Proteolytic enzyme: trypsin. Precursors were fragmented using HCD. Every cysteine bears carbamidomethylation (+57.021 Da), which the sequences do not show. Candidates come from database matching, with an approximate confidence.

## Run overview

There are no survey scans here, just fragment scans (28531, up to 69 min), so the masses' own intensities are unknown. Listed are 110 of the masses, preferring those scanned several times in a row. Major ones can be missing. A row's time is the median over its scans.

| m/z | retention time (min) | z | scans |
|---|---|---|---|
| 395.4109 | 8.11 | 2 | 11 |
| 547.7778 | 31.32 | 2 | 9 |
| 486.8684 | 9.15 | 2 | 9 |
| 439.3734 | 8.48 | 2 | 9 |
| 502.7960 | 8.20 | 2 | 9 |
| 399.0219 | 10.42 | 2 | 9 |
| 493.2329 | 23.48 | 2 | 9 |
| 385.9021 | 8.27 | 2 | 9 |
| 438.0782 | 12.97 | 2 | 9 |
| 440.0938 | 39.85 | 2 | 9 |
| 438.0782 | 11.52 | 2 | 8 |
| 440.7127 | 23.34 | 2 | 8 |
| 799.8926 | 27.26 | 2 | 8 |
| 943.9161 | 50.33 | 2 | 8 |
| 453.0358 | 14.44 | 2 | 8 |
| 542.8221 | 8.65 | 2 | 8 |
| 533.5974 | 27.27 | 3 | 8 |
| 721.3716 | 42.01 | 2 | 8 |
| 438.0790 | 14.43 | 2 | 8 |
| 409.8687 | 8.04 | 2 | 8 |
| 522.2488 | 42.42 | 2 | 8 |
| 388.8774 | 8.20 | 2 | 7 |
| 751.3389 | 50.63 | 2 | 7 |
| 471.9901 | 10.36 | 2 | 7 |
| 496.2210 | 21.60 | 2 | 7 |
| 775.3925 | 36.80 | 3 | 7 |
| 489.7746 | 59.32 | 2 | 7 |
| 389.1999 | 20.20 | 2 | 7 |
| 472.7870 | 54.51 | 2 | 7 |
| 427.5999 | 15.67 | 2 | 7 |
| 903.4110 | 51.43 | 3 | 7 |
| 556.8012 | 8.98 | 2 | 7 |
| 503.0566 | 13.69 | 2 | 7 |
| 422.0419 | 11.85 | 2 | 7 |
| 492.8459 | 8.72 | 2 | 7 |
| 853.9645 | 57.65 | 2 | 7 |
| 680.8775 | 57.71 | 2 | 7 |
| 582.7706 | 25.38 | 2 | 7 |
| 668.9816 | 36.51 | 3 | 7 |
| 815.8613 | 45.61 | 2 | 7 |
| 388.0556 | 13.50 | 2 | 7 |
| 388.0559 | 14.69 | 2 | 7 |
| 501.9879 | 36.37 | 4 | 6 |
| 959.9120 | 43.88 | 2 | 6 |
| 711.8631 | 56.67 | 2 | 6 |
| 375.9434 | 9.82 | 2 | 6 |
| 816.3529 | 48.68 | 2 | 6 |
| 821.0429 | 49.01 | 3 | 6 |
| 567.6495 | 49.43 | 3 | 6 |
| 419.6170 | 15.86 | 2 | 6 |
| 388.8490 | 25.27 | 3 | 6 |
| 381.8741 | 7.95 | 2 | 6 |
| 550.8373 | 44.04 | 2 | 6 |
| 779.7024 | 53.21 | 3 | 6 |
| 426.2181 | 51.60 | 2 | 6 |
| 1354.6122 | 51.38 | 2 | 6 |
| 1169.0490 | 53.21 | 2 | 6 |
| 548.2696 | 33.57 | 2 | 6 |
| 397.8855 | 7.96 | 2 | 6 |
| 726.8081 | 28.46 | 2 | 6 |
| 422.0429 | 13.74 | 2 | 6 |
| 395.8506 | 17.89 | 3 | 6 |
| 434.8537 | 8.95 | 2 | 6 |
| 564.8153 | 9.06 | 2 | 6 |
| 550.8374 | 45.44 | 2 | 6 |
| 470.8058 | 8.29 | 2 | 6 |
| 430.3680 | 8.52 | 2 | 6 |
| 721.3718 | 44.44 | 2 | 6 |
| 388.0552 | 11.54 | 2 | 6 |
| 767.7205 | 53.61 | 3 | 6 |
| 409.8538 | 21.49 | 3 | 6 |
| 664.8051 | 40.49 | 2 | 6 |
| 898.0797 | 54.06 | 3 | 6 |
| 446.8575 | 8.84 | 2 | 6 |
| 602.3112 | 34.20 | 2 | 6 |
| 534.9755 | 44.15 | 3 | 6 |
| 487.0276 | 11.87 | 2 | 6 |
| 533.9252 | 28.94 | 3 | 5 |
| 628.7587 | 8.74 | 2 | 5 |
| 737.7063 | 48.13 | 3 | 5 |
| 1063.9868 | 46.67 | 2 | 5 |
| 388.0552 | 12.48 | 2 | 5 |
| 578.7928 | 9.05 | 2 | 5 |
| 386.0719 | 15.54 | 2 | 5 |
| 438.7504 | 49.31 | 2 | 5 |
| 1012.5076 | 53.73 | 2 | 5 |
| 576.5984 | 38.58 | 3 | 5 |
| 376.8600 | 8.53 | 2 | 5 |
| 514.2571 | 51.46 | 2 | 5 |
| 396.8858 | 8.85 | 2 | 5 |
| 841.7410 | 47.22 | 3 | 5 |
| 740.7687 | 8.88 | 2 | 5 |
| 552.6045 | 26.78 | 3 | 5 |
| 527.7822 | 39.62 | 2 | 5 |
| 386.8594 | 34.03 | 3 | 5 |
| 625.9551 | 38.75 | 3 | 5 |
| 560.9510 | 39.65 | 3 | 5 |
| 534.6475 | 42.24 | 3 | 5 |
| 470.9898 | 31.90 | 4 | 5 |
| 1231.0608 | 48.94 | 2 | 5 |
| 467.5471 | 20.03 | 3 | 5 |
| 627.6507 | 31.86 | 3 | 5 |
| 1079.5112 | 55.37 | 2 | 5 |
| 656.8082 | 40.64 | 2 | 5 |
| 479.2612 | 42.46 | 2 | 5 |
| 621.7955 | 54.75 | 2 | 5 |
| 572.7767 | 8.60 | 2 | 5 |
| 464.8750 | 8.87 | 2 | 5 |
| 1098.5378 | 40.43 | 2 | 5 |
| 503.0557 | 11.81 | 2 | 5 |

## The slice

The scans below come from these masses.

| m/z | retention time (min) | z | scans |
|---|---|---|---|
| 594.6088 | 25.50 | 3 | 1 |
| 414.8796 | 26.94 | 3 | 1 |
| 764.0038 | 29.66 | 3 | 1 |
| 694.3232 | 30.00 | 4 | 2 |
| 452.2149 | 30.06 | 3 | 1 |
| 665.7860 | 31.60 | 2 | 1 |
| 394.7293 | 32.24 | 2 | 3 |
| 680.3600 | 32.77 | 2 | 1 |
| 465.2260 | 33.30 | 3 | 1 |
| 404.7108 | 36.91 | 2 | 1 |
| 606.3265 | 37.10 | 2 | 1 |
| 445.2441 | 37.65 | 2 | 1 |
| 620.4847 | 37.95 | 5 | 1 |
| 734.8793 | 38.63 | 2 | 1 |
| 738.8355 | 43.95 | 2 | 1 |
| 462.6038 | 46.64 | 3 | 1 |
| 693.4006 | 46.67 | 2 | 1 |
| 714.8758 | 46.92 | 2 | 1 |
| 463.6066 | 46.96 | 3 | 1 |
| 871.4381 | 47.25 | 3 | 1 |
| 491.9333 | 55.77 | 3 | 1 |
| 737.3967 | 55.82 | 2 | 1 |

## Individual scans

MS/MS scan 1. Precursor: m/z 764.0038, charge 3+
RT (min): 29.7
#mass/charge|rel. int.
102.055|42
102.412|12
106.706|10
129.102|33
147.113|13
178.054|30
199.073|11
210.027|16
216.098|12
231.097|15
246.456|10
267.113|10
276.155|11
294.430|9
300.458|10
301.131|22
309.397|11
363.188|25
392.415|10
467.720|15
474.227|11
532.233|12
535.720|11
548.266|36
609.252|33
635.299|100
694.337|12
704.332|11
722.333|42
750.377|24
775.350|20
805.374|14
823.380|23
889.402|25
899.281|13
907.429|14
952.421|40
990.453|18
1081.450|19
What each peak is:
* 147.113 = y1
* 276.155 = y2
* 363.188 = y3
* 548.266 = y5
* 635.299 = y6
* 609.252 = b5
* 722.333 = b6
* 823.380 = b7
* 952.421 = b8
* 1081.450 = b9
* 129.102 = y1-H2O
* 474.227 = y4-NH3
* 889.402 = y8-NH3
* 990.453 = y9-NH3
* 704.332 = b6-H2O
* 805.374 = b7-H2O
* 532.233 = b9-H2O(2+)
* 694.337 = a6
* 216.098 = internal QS
* 231.097 = internal TE
* 102.055 = imm(E)
Top candidate: KYDSDITEESDTN(deam)RSGQSEK - 0.45; KYDSDITEESDTNRSGQ(deam)SEK - 0.45

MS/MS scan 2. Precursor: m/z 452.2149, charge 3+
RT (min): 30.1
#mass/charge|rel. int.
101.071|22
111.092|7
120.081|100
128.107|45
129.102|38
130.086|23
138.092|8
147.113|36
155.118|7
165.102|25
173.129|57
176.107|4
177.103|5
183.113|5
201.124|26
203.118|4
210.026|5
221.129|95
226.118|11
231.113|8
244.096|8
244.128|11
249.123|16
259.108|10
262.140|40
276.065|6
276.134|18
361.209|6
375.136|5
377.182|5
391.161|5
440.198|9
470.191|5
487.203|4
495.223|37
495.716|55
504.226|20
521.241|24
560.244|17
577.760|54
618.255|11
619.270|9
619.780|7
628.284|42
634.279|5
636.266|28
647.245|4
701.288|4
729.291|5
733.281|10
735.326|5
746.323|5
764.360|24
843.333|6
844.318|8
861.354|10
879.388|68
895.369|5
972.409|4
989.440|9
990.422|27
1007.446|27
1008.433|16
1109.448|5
What each peak is:
* 147.113 = y1
* 262.140 = y2
* 361.209 = y3
* 521.241 = y4
* 636.266 = y5
* 764.360 = y6
* 879.388 = y7
* 440.198 = y7(2+)
* 1007.446 = y8
* 504.226 = y8(2+)
* 577.760 = y9(2+)
* 628.284 = y10(2+)
* 201.124 = b2
* 129.102 = y1-H2O
* 130.086 = y1-NH3
* 244.128 = y2-H2O
* 618.255 = y5-H2O
* 989.440 = y8-H2O
* 990.422 = y8-NH3
* 495.223 = y8-H2O(2+)
* 495.716 = y8-NH3(2+)
* 183.113 = b2-H2O
* 173.129 = a2
* 221.129 = internal TF-CO
* 231.113 = internal TF-H2O
* 249.123 = internal TF
* 276.065 = internal DC
* 276.134 = internal FQ
* 375.136 = internal DCV
* 377.182 = internal TFQ
* 391.161 = internal FQD
* 101.071 = imm(Q)
* 120.081 = imm(F)
Top candidate: VTFQDKDCVDK - 0.99

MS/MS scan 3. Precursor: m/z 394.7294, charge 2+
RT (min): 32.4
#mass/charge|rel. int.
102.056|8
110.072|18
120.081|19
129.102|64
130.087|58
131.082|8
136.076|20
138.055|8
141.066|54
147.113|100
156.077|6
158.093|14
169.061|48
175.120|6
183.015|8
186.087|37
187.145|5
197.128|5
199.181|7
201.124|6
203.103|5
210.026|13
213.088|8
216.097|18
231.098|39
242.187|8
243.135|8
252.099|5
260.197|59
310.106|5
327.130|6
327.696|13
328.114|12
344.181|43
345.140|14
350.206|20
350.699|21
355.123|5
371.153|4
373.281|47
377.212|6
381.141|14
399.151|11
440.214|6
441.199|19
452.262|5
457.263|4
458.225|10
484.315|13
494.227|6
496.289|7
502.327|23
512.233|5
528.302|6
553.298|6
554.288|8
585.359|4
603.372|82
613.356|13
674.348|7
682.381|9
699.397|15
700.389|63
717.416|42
What each peak is:
* 147.113 = y1
* 260.197 = y2
* 373.281 = y3
* 502.327 = y4
* 603.372 = y5
* 717.416 = y6
* 186.087 = b2
* 129.102 = y1-H2O
* 130.087 = y1-NH3
* 242.187 = y2-H2O
* 484.315 = y4-H2O
* 585.359 = y5-H2O
* 700.389 = y6-NH3
* 350.206 = y6-H2O(2+)
* 350.699 = y6-NH3(2+)
* 169.061 = b2-NH3
* 399.151 = b4-NH3
* 512.233 = b5-NH3
* 158.093 = a2
* 203.103 = internal TE-CO
* 213.088 = internal TE-H2O
* 216.097 = internal NT
* 231.098 = internal TE
* 243.135 = internal EL
* 327.130 = internal NTE-H2O
* 344.181 = internal TEL
* 345.140 = internal NTE
* 457.263 = internal TELL
* 458.225 = internal NTEL
* 102.056 = imm(E)
Top candidate: ANTELLK - 0.99

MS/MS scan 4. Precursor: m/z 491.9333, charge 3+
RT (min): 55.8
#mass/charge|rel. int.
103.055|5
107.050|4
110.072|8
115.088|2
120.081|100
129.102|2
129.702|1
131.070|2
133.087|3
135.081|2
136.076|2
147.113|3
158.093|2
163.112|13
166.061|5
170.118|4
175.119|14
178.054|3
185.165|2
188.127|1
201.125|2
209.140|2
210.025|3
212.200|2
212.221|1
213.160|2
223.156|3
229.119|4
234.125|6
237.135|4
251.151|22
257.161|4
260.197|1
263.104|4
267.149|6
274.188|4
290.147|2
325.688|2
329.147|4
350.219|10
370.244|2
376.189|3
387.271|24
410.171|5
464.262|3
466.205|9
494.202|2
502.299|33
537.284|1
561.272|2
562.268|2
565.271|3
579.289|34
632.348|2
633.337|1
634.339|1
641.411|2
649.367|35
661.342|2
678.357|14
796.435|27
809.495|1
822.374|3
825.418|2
What each peak is:
* 175.119 = y1
* 274.188 = y2
* 387.271 = y3
* 502.299 = y4
* 649.367 = y5
* 796.435 = y6
* 251.151 = b2
* 350.219 = b3
* 464.262 = b4
* 579.289 = b5
* 290.147 = b5(2+)
* 678.357 = b6
* 825.418 = b7
* 158.093 = y1-NH3
* 257.161 = y2-NH3
* 370.244 = y3-NH3
* 561.272 = b5-H2O
* 562.268 = b5-NH3
* 223.156 = a2
* 185.165 = internal LV-CO
* 201.125 = internal DL-CO
* 209.140 = internal HV-CO
* 213.160 = internal LV
* 229.119 = internal DL
* 237.135 = internal HV
* 263.104 = internal FD
* 329.147 = internal VND
* 376.189 = internal FDL
* 410.171 = internal FFD
* 466.205 = internal HVND
* 110.072 = imm(H)
* 120.081 = imm(F)
Top candidate: IHVNDVFFDLVR - 0.99

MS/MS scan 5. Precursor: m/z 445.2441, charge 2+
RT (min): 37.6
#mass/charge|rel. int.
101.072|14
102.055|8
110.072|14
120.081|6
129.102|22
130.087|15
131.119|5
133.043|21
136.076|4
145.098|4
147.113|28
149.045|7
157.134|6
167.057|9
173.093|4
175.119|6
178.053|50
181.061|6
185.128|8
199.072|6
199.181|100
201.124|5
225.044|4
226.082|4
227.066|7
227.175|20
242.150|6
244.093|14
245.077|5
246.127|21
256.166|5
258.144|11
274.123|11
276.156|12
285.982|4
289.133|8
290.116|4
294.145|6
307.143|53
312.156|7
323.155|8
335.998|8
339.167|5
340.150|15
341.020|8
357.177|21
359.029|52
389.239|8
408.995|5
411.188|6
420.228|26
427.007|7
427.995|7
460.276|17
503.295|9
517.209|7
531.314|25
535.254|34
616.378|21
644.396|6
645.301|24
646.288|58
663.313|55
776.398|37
What each peak is:
* 147.113 = y1
* 307.143 = y2
* 420.228 = y3
* 535.254 = y4
* 663.313 = y5
* 776.398 = y6
* 227.175 = b2
* 129.102 = y1-H2O
* 130.087 = y1-NH3
* 289.133 = y2-H2O
* 290.116 = y2-NH3
* 645.301 = y5-H2O
* 646.288 = y5-NH3
* 323.155 = y5-H2O(2+)
* 199.181 = a2
* 242.150 = internal LQ
* 244.093 = internal QD
* 246.127 = internal LC-CO
* 274.123 = internal LC
* 357.177 = internal LQD
* 517.209 = internal QDLC
* 101.072 = imm(Q)
* 133.043 = imm(C(cam))
Top candidate: LLQDLCK - 0.98

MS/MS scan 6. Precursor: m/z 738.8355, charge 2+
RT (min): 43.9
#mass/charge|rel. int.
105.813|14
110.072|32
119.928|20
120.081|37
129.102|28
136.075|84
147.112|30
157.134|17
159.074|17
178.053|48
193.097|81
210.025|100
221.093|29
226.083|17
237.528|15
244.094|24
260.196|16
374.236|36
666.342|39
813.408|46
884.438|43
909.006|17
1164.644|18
What each peak is:
* 147.112 = y1
* 260.196 = y2
* 374.236 = y3
* 666.342 = y5
* 813.408 = y6
* 884.438 = y7
* 221.093 = b2
* 129.102 = y1-H2O
* 193.097 = a2
* 226.083 = internal EN-H2O
* 244.094 = internal EN
* 120.081 = imm(F)
* 136.075 = imm(Y)
Top candidate: GYENEAFYENIK - 0.99

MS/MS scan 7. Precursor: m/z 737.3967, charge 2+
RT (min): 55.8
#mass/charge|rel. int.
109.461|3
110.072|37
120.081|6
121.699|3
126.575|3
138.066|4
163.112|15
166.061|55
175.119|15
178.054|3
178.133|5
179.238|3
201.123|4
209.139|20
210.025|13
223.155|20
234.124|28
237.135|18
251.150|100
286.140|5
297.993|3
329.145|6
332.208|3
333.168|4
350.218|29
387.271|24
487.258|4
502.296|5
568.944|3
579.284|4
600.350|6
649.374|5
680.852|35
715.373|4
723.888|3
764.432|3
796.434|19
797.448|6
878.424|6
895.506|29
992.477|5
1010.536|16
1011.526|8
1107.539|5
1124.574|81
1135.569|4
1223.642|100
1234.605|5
Same neutral mass as scan 4, in a different charge state and at about the same time. Shared peaks include that scan's b2, b3, b5, y1, y3, y4, y5 and y6.
What each peak is:
* 175.119 = y1
* 387.271 = y3
* 502.296 = y4
* 649.374 = y5
* 796.434 = y6
* 895.506 = y7
* 1010.536 = y8
* 1124.574 = y9
* 1223.642 = y10
* 680.852 = y11(2+)
* 251.150 = b2
* 350.218 = b3
* 579.284 = b5
* 1107.539 = y9-NH3
* 332.208 = b3-H2O
* 223.155 = a2
* 209.139 = internal HV-CO
* 237.135 = internal HV
* 329.145 = internal VND
* 110.072 = imm(H)
* 120.081 = imm(F)
Top candidate: IHVNDVFFDLVR - 0.99

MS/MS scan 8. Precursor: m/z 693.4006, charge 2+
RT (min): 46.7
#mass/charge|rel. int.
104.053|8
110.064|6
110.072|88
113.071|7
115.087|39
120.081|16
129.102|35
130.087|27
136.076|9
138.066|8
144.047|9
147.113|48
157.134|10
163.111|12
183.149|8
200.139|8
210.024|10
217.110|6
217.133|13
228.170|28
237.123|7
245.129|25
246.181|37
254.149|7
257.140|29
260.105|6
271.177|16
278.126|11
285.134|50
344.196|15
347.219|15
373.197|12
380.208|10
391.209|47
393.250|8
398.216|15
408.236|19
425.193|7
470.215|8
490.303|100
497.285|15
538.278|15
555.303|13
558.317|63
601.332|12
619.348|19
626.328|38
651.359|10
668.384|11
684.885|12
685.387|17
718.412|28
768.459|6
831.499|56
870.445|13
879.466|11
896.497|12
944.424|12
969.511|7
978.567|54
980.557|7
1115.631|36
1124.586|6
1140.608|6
What each peak is:
* 147.113 = y1
* 246.181 = y2
* 393.250 = y3
* 490.303 = y4
* 619.348 = y5
* 718.412 = y6
* 831.499 = y7
* 978.567 = y8
* 1115.631 = y9
* 558.317 = y9(2+)
* 271.177 = b2
* 408.236 = b3
* 555.303 = b4
* 668.384 = b5
* 896.497 = b7
* 497.285 = b8(2+)
* 1140.608 = b9
* 129.102 = y1-H2O
* 130.087 = y1-NH3
* 228.170 = y2-H2O
* 601.332 = y5-H2O
* 254.149 = b2-NH3
* 391.209 = b3-NH3
* 538.278 = b4-NH3
* 651.359 = b5-NH3
* 879.466 = b7-NH3
* 684.885 = prec-NH3(2+)
* 217.133 = internal PF-CO
* 245.129 = internal PF
* 257.140 = internal HF-CO
* 285.134 = internal HF
* 344.196 = internal PFV
* 398.216 = internal HFI
* 110.072 = imm(H)
* 120.081 = imm(F)
* 685.387 = prec-NH3(2+) iso1
Top candidate: LR(cit)HFIVEPFVK - 0.90

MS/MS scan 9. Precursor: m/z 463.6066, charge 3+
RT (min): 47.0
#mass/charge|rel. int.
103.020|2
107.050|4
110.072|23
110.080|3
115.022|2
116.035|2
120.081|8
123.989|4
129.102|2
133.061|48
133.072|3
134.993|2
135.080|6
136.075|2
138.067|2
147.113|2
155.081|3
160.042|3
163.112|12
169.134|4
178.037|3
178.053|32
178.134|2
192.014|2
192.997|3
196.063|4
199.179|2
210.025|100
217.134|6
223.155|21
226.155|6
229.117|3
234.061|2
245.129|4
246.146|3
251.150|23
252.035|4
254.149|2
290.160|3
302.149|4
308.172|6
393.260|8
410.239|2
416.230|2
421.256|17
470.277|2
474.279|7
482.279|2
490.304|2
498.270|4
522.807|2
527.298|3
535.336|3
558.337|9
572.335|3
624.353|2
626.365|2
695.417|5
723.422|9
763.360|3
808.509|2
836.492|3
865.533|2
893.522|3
What each peak is:
* 133.061 = y1
* 246.146 = y2
* 626.365 = y12(2+)
* 251.150 = b2
* 308.172 = b3
* 421.256 = b4
* 474.279 = b9(2+)
* 522.807 = b10(2+)
* 572.335 = b11(2+)
* 116.035 = y1-NH3
* 229.117 = y2-NH3
* 290.160 = b3-H2O
* 223.155 = a2
* 393.260 = a4
* 254.149 = internal GPV
* 302.149 = internal PFG
* 470.277 = internal PKPF
* 498.270 = internal PFGPV
* 527.298 = internal PKPFG
* 624.353 = internal PKPFGP
* 110.072 = imm(H)
* 120.081 = imm(F)
Top candidate: HLGIPKPFGPVIN - 0.99

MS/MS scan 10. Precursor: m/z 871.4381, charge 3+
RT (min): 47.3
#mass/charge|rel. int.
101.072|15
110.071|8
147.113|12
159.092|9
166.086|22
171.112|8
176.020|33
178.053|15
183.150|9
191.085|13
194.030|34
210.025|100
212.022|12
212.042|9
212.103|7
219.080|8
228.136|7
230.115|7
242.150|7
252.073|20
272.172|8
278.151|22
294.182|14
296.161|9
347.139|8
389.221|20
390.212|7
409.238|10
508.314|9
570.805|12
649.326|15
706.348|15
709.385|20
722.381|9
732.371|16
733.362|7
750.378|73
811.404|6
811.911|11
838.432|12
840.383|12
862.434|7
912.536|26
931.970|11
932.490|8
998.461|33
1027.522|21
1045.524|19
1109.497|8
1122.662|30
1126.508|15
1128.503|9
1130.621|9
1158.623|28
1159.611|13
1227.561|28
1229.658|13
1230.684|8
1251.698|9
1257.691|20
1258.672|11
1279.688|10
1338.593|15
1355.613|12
What each peak is:
* 147.113 = y1
* 294.182 = y2
* 508.314 = y4
* 709.385 = y7
* 838.432 = y8
* 998.461 = y9
* 1126.508 = y10
* 1227.561 = y11
* 1355.613 = y12
* 931.970 = y17(2+)
* 649.326 = b5
* 750.378 = b6
* 1045.524 = b9
* 1158.623 = b10
* 1257.691 = b11
* 1109.497 = y10-NH3
* 1338.593 = y12-NH3
* 732.371 = b6-H2O
* 733.362 = b6-NH3
* 1027.522 = b9-H2O
* 570.805 = b10-H2O(2+)
* 722.381 = a6
* 1130.621 = a10
* 278.151 = internal TPP-H2O
* 296.161 = internal TPP
* 101.072 = imm(Q)
Top candidate: RYTEVTPPTLVQTQCEGGSTLFK - 0.99

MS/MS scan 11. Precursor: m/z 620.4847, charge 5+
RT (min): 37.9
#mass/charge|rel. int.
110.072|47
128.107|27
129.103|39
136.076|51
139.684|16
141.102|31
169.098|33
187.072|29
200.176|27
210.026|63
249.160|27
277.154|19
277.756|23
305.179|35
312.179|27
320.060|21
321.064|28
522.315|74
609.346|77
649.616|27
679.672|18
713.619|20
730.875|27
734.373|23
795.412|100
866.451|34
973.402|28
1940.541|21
What each peak is:
* 312.179 = y2
* 522.315 = y4
* 609.346 = y5
* 305.179 = y5(2+)
* 795.412 = y7
* 866.451 = y8
* 169.098 = b2
* 141.102 = a2
* 187.072 = internal AD
* 110.072 = imm(H)
Top candidate: APSASADHIADKFTDSESDADTAGESPIHR - 0.60

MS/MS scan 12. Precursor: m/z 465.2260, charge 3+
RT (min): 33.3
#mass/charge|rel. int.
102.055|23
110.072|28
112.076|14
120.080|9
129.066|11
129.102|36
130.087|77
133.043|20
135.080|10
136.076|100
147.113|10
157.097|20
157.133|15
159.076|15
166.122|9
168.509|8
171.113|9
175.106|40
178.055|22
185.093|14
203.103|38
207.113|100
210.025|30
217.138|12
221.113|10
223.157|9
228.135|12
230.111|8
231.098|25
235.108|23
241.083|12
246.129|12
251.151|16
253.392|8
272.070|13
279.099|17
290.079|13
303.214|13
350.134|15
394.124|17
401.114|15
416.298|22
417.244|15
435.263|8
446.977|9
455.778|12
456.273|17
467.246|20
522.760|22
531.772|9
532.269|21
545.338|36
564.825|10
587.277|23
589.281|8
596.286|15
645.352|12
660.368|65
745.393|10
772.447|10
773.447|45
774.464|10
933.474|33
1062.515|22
What each peak is:
* 147.113 = y1
* 303.214 = y2
* 416.298 = y3
* 545.338 = y4
* 660.368 = y5
* 773.447 = y6
* 933.474 = y7
* 467.246 = y7(2+)
* 1062.515 = y8
* 531.772 = y8(2+)
* 596.286 = y9(2+)
* 203.103 = b2
* 129.102 = y1-H2O
* 130.087 = y1-NH3
* 522.760 = y8-H2O(2+)
* 587.277 = y9-H2O(2+)
* 185.093 = b2-H2O
* 175.106 = a2
* 102.055 = imm(E)
* 133.043 = imm(C(cam))
Top candidate: TTEECIDELRK - 0.99

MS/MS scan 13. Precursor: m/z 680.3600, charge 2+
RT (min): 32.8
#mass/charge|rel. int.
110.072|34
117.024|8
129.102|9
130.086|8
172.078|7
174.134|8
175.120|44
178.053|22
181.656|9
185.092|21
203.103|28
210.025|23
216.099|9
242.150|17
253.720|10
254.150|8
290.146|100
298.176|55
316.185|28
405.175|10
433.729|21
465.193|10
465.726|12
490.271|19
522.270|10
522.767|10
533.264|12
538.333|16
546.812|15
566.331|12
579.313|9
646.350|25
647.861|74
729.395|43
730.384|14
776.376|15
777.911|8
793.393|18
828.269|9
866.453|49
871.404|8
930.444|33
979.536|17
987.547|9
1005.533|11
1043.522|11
What each peak is: -
Top candidate: no peptide assigned

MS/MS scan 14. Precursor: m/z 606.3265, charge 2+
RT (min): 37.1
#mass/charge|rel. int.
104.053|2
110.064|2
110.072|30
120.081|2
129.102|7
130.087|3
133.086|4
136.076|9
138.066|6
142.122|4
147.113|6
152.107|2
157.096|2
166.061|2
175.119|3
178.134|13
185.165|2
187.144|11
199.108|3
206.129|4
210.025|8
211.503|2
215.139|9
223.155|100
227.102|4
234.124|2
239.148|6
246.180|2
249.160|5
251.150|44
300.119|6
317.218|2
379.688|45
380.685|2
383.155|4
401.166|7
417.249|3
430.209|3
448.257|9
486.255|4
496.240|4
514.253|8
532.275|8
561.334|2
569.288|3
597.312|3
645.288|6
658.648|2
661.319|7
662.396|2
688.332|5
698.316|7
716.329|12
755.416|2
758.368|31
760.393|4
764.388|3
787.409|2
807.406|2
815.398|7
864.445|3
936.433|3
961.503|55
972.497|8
What each peak is:
* 147.113 = y1
* 246.180 = y2
* 317.218 = y3
* 448.257 = y4
* 561.334 = y5
* 662.396 = y6
* 864.445 = y8
* 961.503 = y9
* 251.150 = b2
* 764.388 = b7
* 129.102 = y1-H2O
* 130.087 = y1-NH3
* 760.393 = y7-NH3
* 223.155 = a2
* 597.312 = prec-H2O(2+)
* 187.144 = internal TI-CO
* 215.139 = internal TI
* 300.119 = internal PSD
* 401.166 = internal PSDT
* 514.253 = internal PSDTI
* 645.288 = internal PSDTIM
* 104.053 = imm(M)
* 110.072 = imm(H)
Top candidate: HIPSDTIMAVK - 0.99

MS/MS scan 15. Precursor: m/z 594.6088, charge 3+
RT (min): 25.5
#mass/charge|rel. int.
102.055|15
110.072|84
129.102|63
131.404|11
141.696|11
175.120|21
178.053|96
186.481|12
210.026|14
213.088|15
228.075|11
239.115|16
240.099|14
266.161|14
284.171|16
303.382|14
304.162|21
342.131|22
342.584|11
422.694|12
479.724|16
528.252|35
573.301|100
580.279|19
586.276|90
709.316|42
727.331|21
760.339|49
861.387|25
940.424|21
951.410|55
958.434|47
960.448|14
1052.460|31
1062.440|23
What each peak is:
* 284.171 = y2
* 760.339 = y7
* 861.387 = y8
* 958.434 = y9
* 479.724 = y9(2+)
* 528.252 = y10(2+)
* 727.331 = b6
* 129.102 = y1-H2O
* 266.161 = y2-H2O
* 940.424 = y9-H2O
* 240.099 = b2-H2O
* 709.316 = b6-H2O
* 102.055 = a1
* 342.131 = internal PDE
* 110.072 = imm(H)
Top candidate: EQKPDEPPTGSSNMHK - 0.90

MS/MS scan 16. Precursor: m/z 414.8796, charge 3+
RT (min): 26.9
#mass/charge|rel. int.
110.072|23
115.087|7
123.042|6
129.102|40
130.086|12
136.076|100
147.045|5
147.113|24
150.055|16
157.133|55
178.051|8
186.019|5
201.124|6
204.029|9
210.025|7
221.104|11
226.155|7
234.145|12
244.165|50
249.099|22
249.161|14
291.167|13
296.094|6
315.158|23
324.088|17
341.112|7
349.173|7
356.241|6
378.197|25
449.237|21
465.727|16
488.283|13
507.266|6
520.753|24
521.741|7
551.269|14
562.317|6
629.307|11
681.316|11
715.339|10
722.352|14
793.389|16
What each peak is:
* 147.113 = y1
* 234.145 = y2
* 291.167 = y3
* 378.197 = y4
* 449.237 = y5
* 562.317 = y6
* 722.352 = y7
* 793.389 = y8
* 465.727 = y9(2+)
* 681.316 = b6
* 129.102 = y1-H2O
* 130.086 = y1-NH3
* 520.753 = y10-H2O(2+)
* 157.133 = a2
* 110.072 = imm(H)
Top candidate: ALQHACIASGSK - 0.99

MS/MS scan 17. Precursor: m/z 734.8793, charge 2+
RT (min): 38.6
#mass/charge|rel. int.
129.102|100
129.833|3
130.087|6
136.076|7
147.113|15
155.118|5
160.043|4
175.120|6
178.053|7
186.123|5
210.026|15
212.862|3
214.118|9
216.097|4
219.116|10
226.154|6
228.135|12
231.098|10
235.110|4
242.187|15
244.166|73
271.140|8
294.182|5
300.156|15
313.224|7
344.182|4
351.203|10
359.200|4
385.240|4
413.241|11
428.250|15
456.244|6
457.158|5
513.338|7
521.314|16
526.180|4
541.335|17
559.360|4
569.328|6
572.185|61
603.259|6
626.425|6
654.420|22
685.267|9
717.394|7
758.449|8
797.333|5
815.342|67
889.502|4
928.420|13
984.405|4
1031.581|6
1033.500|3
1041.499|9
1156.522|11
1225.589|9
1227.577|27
What each peak is:
* 147.113 = y1
* 244.166 = y2
* 603.259 = y5
* 815.342 = y7
* 928.420 = y8
* 1227.577 = y11
* 242.187 = b2
* 313.224 = b3
* 428.250 = b4
* 541.335 = b5
* 654.420 = b6
* 1225.589 = b11
* 129.102 = y1-H2O
* 130.087 = y1-NH3
* 226.154 = y2-H2O
* 797.333 = y7-H2O
* 513.338 = a5
* 626.425 = a6
* 300.156 = internal ADL
* 413.241 = internal ADLI
* 457.158 = internal PDED
* 572.185 = internal PDEDD
Top candidate: IKADLIPDEDDPK - 0.99

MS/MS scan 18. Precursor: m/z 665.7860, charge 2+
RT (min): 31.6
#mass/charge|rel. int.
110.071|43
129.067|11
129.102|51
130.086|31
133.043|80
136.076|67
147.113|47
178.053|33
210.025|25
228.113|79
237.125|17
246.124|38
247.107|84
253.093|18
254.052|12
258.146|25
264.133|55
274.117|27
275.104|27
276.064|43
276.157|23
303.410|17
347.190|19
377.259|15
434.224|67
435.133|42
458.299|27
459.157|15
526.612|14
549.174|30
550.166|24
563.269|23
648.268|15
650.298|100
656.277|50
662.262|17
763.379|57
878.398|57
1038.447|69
What each peak is: -
Top candidate: unknown

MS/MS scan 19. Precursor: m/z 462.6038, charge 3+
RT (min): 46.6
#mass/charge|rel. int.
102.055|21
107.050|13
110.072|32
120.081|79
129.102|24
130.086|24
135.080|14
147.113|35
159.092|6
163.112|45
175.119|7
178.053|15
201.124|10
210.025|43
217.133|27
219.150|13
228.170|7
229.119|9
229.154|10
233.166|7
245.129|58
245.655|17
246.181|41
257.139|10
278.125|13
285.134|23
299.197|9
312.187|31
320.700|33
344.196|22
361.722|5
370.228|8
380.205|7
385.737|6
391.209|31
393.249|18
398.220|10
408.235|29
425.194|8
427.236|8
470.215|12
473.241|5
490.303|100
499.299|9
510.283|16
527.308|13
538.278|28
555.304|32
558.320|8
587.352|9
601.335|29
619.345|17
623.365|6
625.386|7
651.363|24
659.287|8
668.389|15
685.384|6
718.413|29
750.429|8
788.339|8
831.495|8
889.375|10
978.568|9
Same neutral mass as scan 8, at another charge and at about the same time. The peaks in common include scan 8's y2, y3, y4, y5, y6, y7, y8 and y9(2+).
What each peak is:
* 147.113 = y1
* 246.181 = y2
* 393.249 = y3
* 490.303 = y4
* 245.655 = y4(2+)
* 619.345 = y5
* 718.413 = y6
* 831.495 = y7
* 978.568 = y8
* 558.320 = y9(2+)
* 408.235 = b3
* 555.304 = b4
* 668.389 = b5
* 129.102 = y1-H2O
* 130.086 = y1-NH3
* 228.170 = y2-H2O
* 229.154 = y2-NH3
* 601.335 = y5-H2O
* 391.209 = b3-NH3
* 538.278 = b4-NH3
* 651.363 = b5-NH3
* 750.429 = b6-NH3
* 527.308 = a4
* 201.124 = internal VE-CO
* 217.133 = internal PF-CO
* 229.119 = internal VE
* 245.129 = internal PF
* 257.139 = internal HF-CO
* 285.134 = internal HF
* 344.196 = internal PFV
* 398.220 = internal HFI
* 473.241 = internal VEPF
* 102.055 = imm(E)
* 110.072 = imm(H)
* 120.081 = imm(F)
Top candidate: LR(cit)HFIVEPFVK - 0.90

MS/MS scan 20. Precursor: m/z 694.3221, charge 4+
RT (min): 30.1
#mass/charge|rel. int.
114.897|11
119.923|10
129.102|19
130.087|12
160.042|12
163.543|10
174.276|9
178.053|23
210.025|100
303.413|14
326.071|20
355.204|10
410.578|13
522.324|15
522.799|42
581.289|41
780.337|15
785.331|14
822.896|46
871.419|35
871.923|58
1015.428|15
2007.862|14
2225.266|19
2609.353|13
What each peak is: -
Top candidate: unidentified

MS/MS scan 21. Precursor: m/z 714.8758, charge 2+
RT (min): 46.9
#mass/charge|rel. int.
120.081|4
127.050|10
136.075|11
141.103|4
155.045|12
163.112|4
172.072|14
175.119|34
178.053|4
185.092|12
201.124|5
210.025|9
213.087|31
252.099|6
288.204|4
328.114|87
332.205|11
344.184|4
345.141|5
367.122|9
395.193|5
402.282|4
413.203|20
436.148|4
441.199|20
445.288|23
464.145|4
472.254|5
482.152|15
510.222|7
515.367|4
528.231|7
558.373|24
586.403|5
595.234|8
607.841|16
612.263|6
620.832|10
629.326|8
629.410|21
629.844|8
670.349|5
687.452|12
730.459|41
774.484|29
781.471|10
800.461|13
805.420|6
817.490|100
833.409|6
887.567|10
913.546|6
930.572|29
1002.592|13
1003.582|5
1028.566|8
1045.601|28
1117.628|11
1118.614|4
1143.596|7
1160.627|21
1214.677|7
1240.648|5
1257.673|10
What each peak is:
* 175.119 = y1
* 332.205 = y2
* 445.288 = y3
* 558.373 = y4
* 629.410 = y5
* 730.459 = y6
* 817.490 = y7
* 930.572 = y8
* 1045.601 = y9
* 1160.627 = y10
* 1257.673 = y11
* 172.072 = b2
* 612.263 = b6
* 800.461 = y7-NH3
* 913.546 = y8-NH3
* 1028.566 = y9-NH3
* 1143.596 = y10-NH3
* 1240.648 = y11-NH3
* 620.832 = y11-NH3(2+)
* 155.045 = b2-NH3
* 252.099 = b3-NH3
* 367.122 = b4-NH3
* 482.152 = b5-NH3
* 595.234 = b6-NH3
* 185.092 = internal PD-CO
* 201.124 = internal LS
* 213.087 = internal PD
* 328.114 = internal PDD
* 441.199 = internal PDDL
* 528.231 = internal PDDLS
Top candidate: GNPDDLSTAILR(cit)R - 0.85

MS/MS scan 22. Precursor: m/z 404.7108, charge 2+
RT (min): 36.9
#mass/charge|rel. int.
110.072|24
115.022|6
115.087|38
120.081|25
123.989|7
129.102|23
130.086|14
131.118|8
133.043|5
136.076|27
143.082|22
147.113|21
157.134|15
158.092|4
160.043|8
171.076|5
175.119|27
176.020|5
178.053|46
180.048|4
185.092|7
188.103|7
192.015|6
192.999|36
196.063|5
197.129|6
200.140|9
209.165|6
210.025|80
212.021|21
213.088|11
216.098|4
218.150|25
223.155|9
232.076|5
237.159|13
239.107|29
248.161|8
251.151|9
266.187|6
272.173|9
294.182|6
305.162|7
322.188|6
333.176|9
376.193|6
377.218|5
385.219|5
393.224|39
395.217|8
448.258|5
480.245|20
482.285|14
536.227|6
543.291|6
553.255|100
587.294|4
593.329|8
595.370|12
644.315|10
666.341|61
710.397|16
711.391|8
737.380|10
What each peak is:
* 175.119 = y1
* 322.188 = y2
* 393.224 = y3
* 553.255 = y4
* 666.341 = y5
* 737.380 = y6
* 143.082 = b2
* 158.092 = y1-NH3
* 305.162 = y2-NH3
* 536.227 = y4-NH3
* 115.087 = a2
* 120.081 = imm(F)
* 133.043 = imm(C(cam))
Top candidate: AALCAFR - 0.99

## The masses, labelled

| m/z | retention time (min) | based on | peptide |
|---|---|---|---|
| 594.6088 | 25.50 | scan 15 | EQKPDEPPTGSSNMHK |
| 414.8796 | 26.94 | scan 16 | ALQHACIASGSK |
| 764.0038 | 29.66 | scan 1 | KYDSDITEESDTN(deam)RSGQSEK (uncertain) |
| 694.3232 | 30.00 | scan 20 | unassigned |
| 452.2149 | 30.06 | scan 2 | VTFQDKDCVDK |
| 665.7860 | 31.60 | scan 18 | unassigned |
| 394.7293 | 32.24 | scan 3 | ANTELLK |
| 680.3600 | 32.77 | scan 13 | unassigned |
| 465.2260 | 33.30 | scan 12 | TTEECIDELRK |
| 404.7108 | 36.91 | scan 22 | AALCAFR |
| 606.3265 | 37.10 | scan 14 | HIPSDTIMAVK |
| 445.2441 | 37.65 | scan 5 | LLQDLCK |
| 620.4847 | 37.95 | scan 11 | APSASADHIADKFTDSESDADTAGESPIHR (uncertain) |
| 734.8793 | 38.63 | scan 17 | IKADLIPDEDDPK |
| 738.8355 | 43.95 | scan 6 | GYENEAFYENIK |
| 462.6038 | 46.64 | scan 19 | LR(cit)HFIVEPFVK |
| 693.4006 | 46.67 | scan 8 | LR(cit)HFIVEPFVK |
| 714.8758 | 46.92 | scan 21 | GNPDDLSTAILR(cit)R |
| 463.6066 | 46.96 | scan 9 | HLGIPKPFGPVIN |
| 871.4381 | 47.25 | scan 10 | RYTEVTPPTLVQTQCEGGSTLFK |
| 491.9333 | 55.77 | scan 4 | IHVNDVFFDLVR |
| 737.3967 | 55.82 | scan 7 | IHVNDVFFDLVR |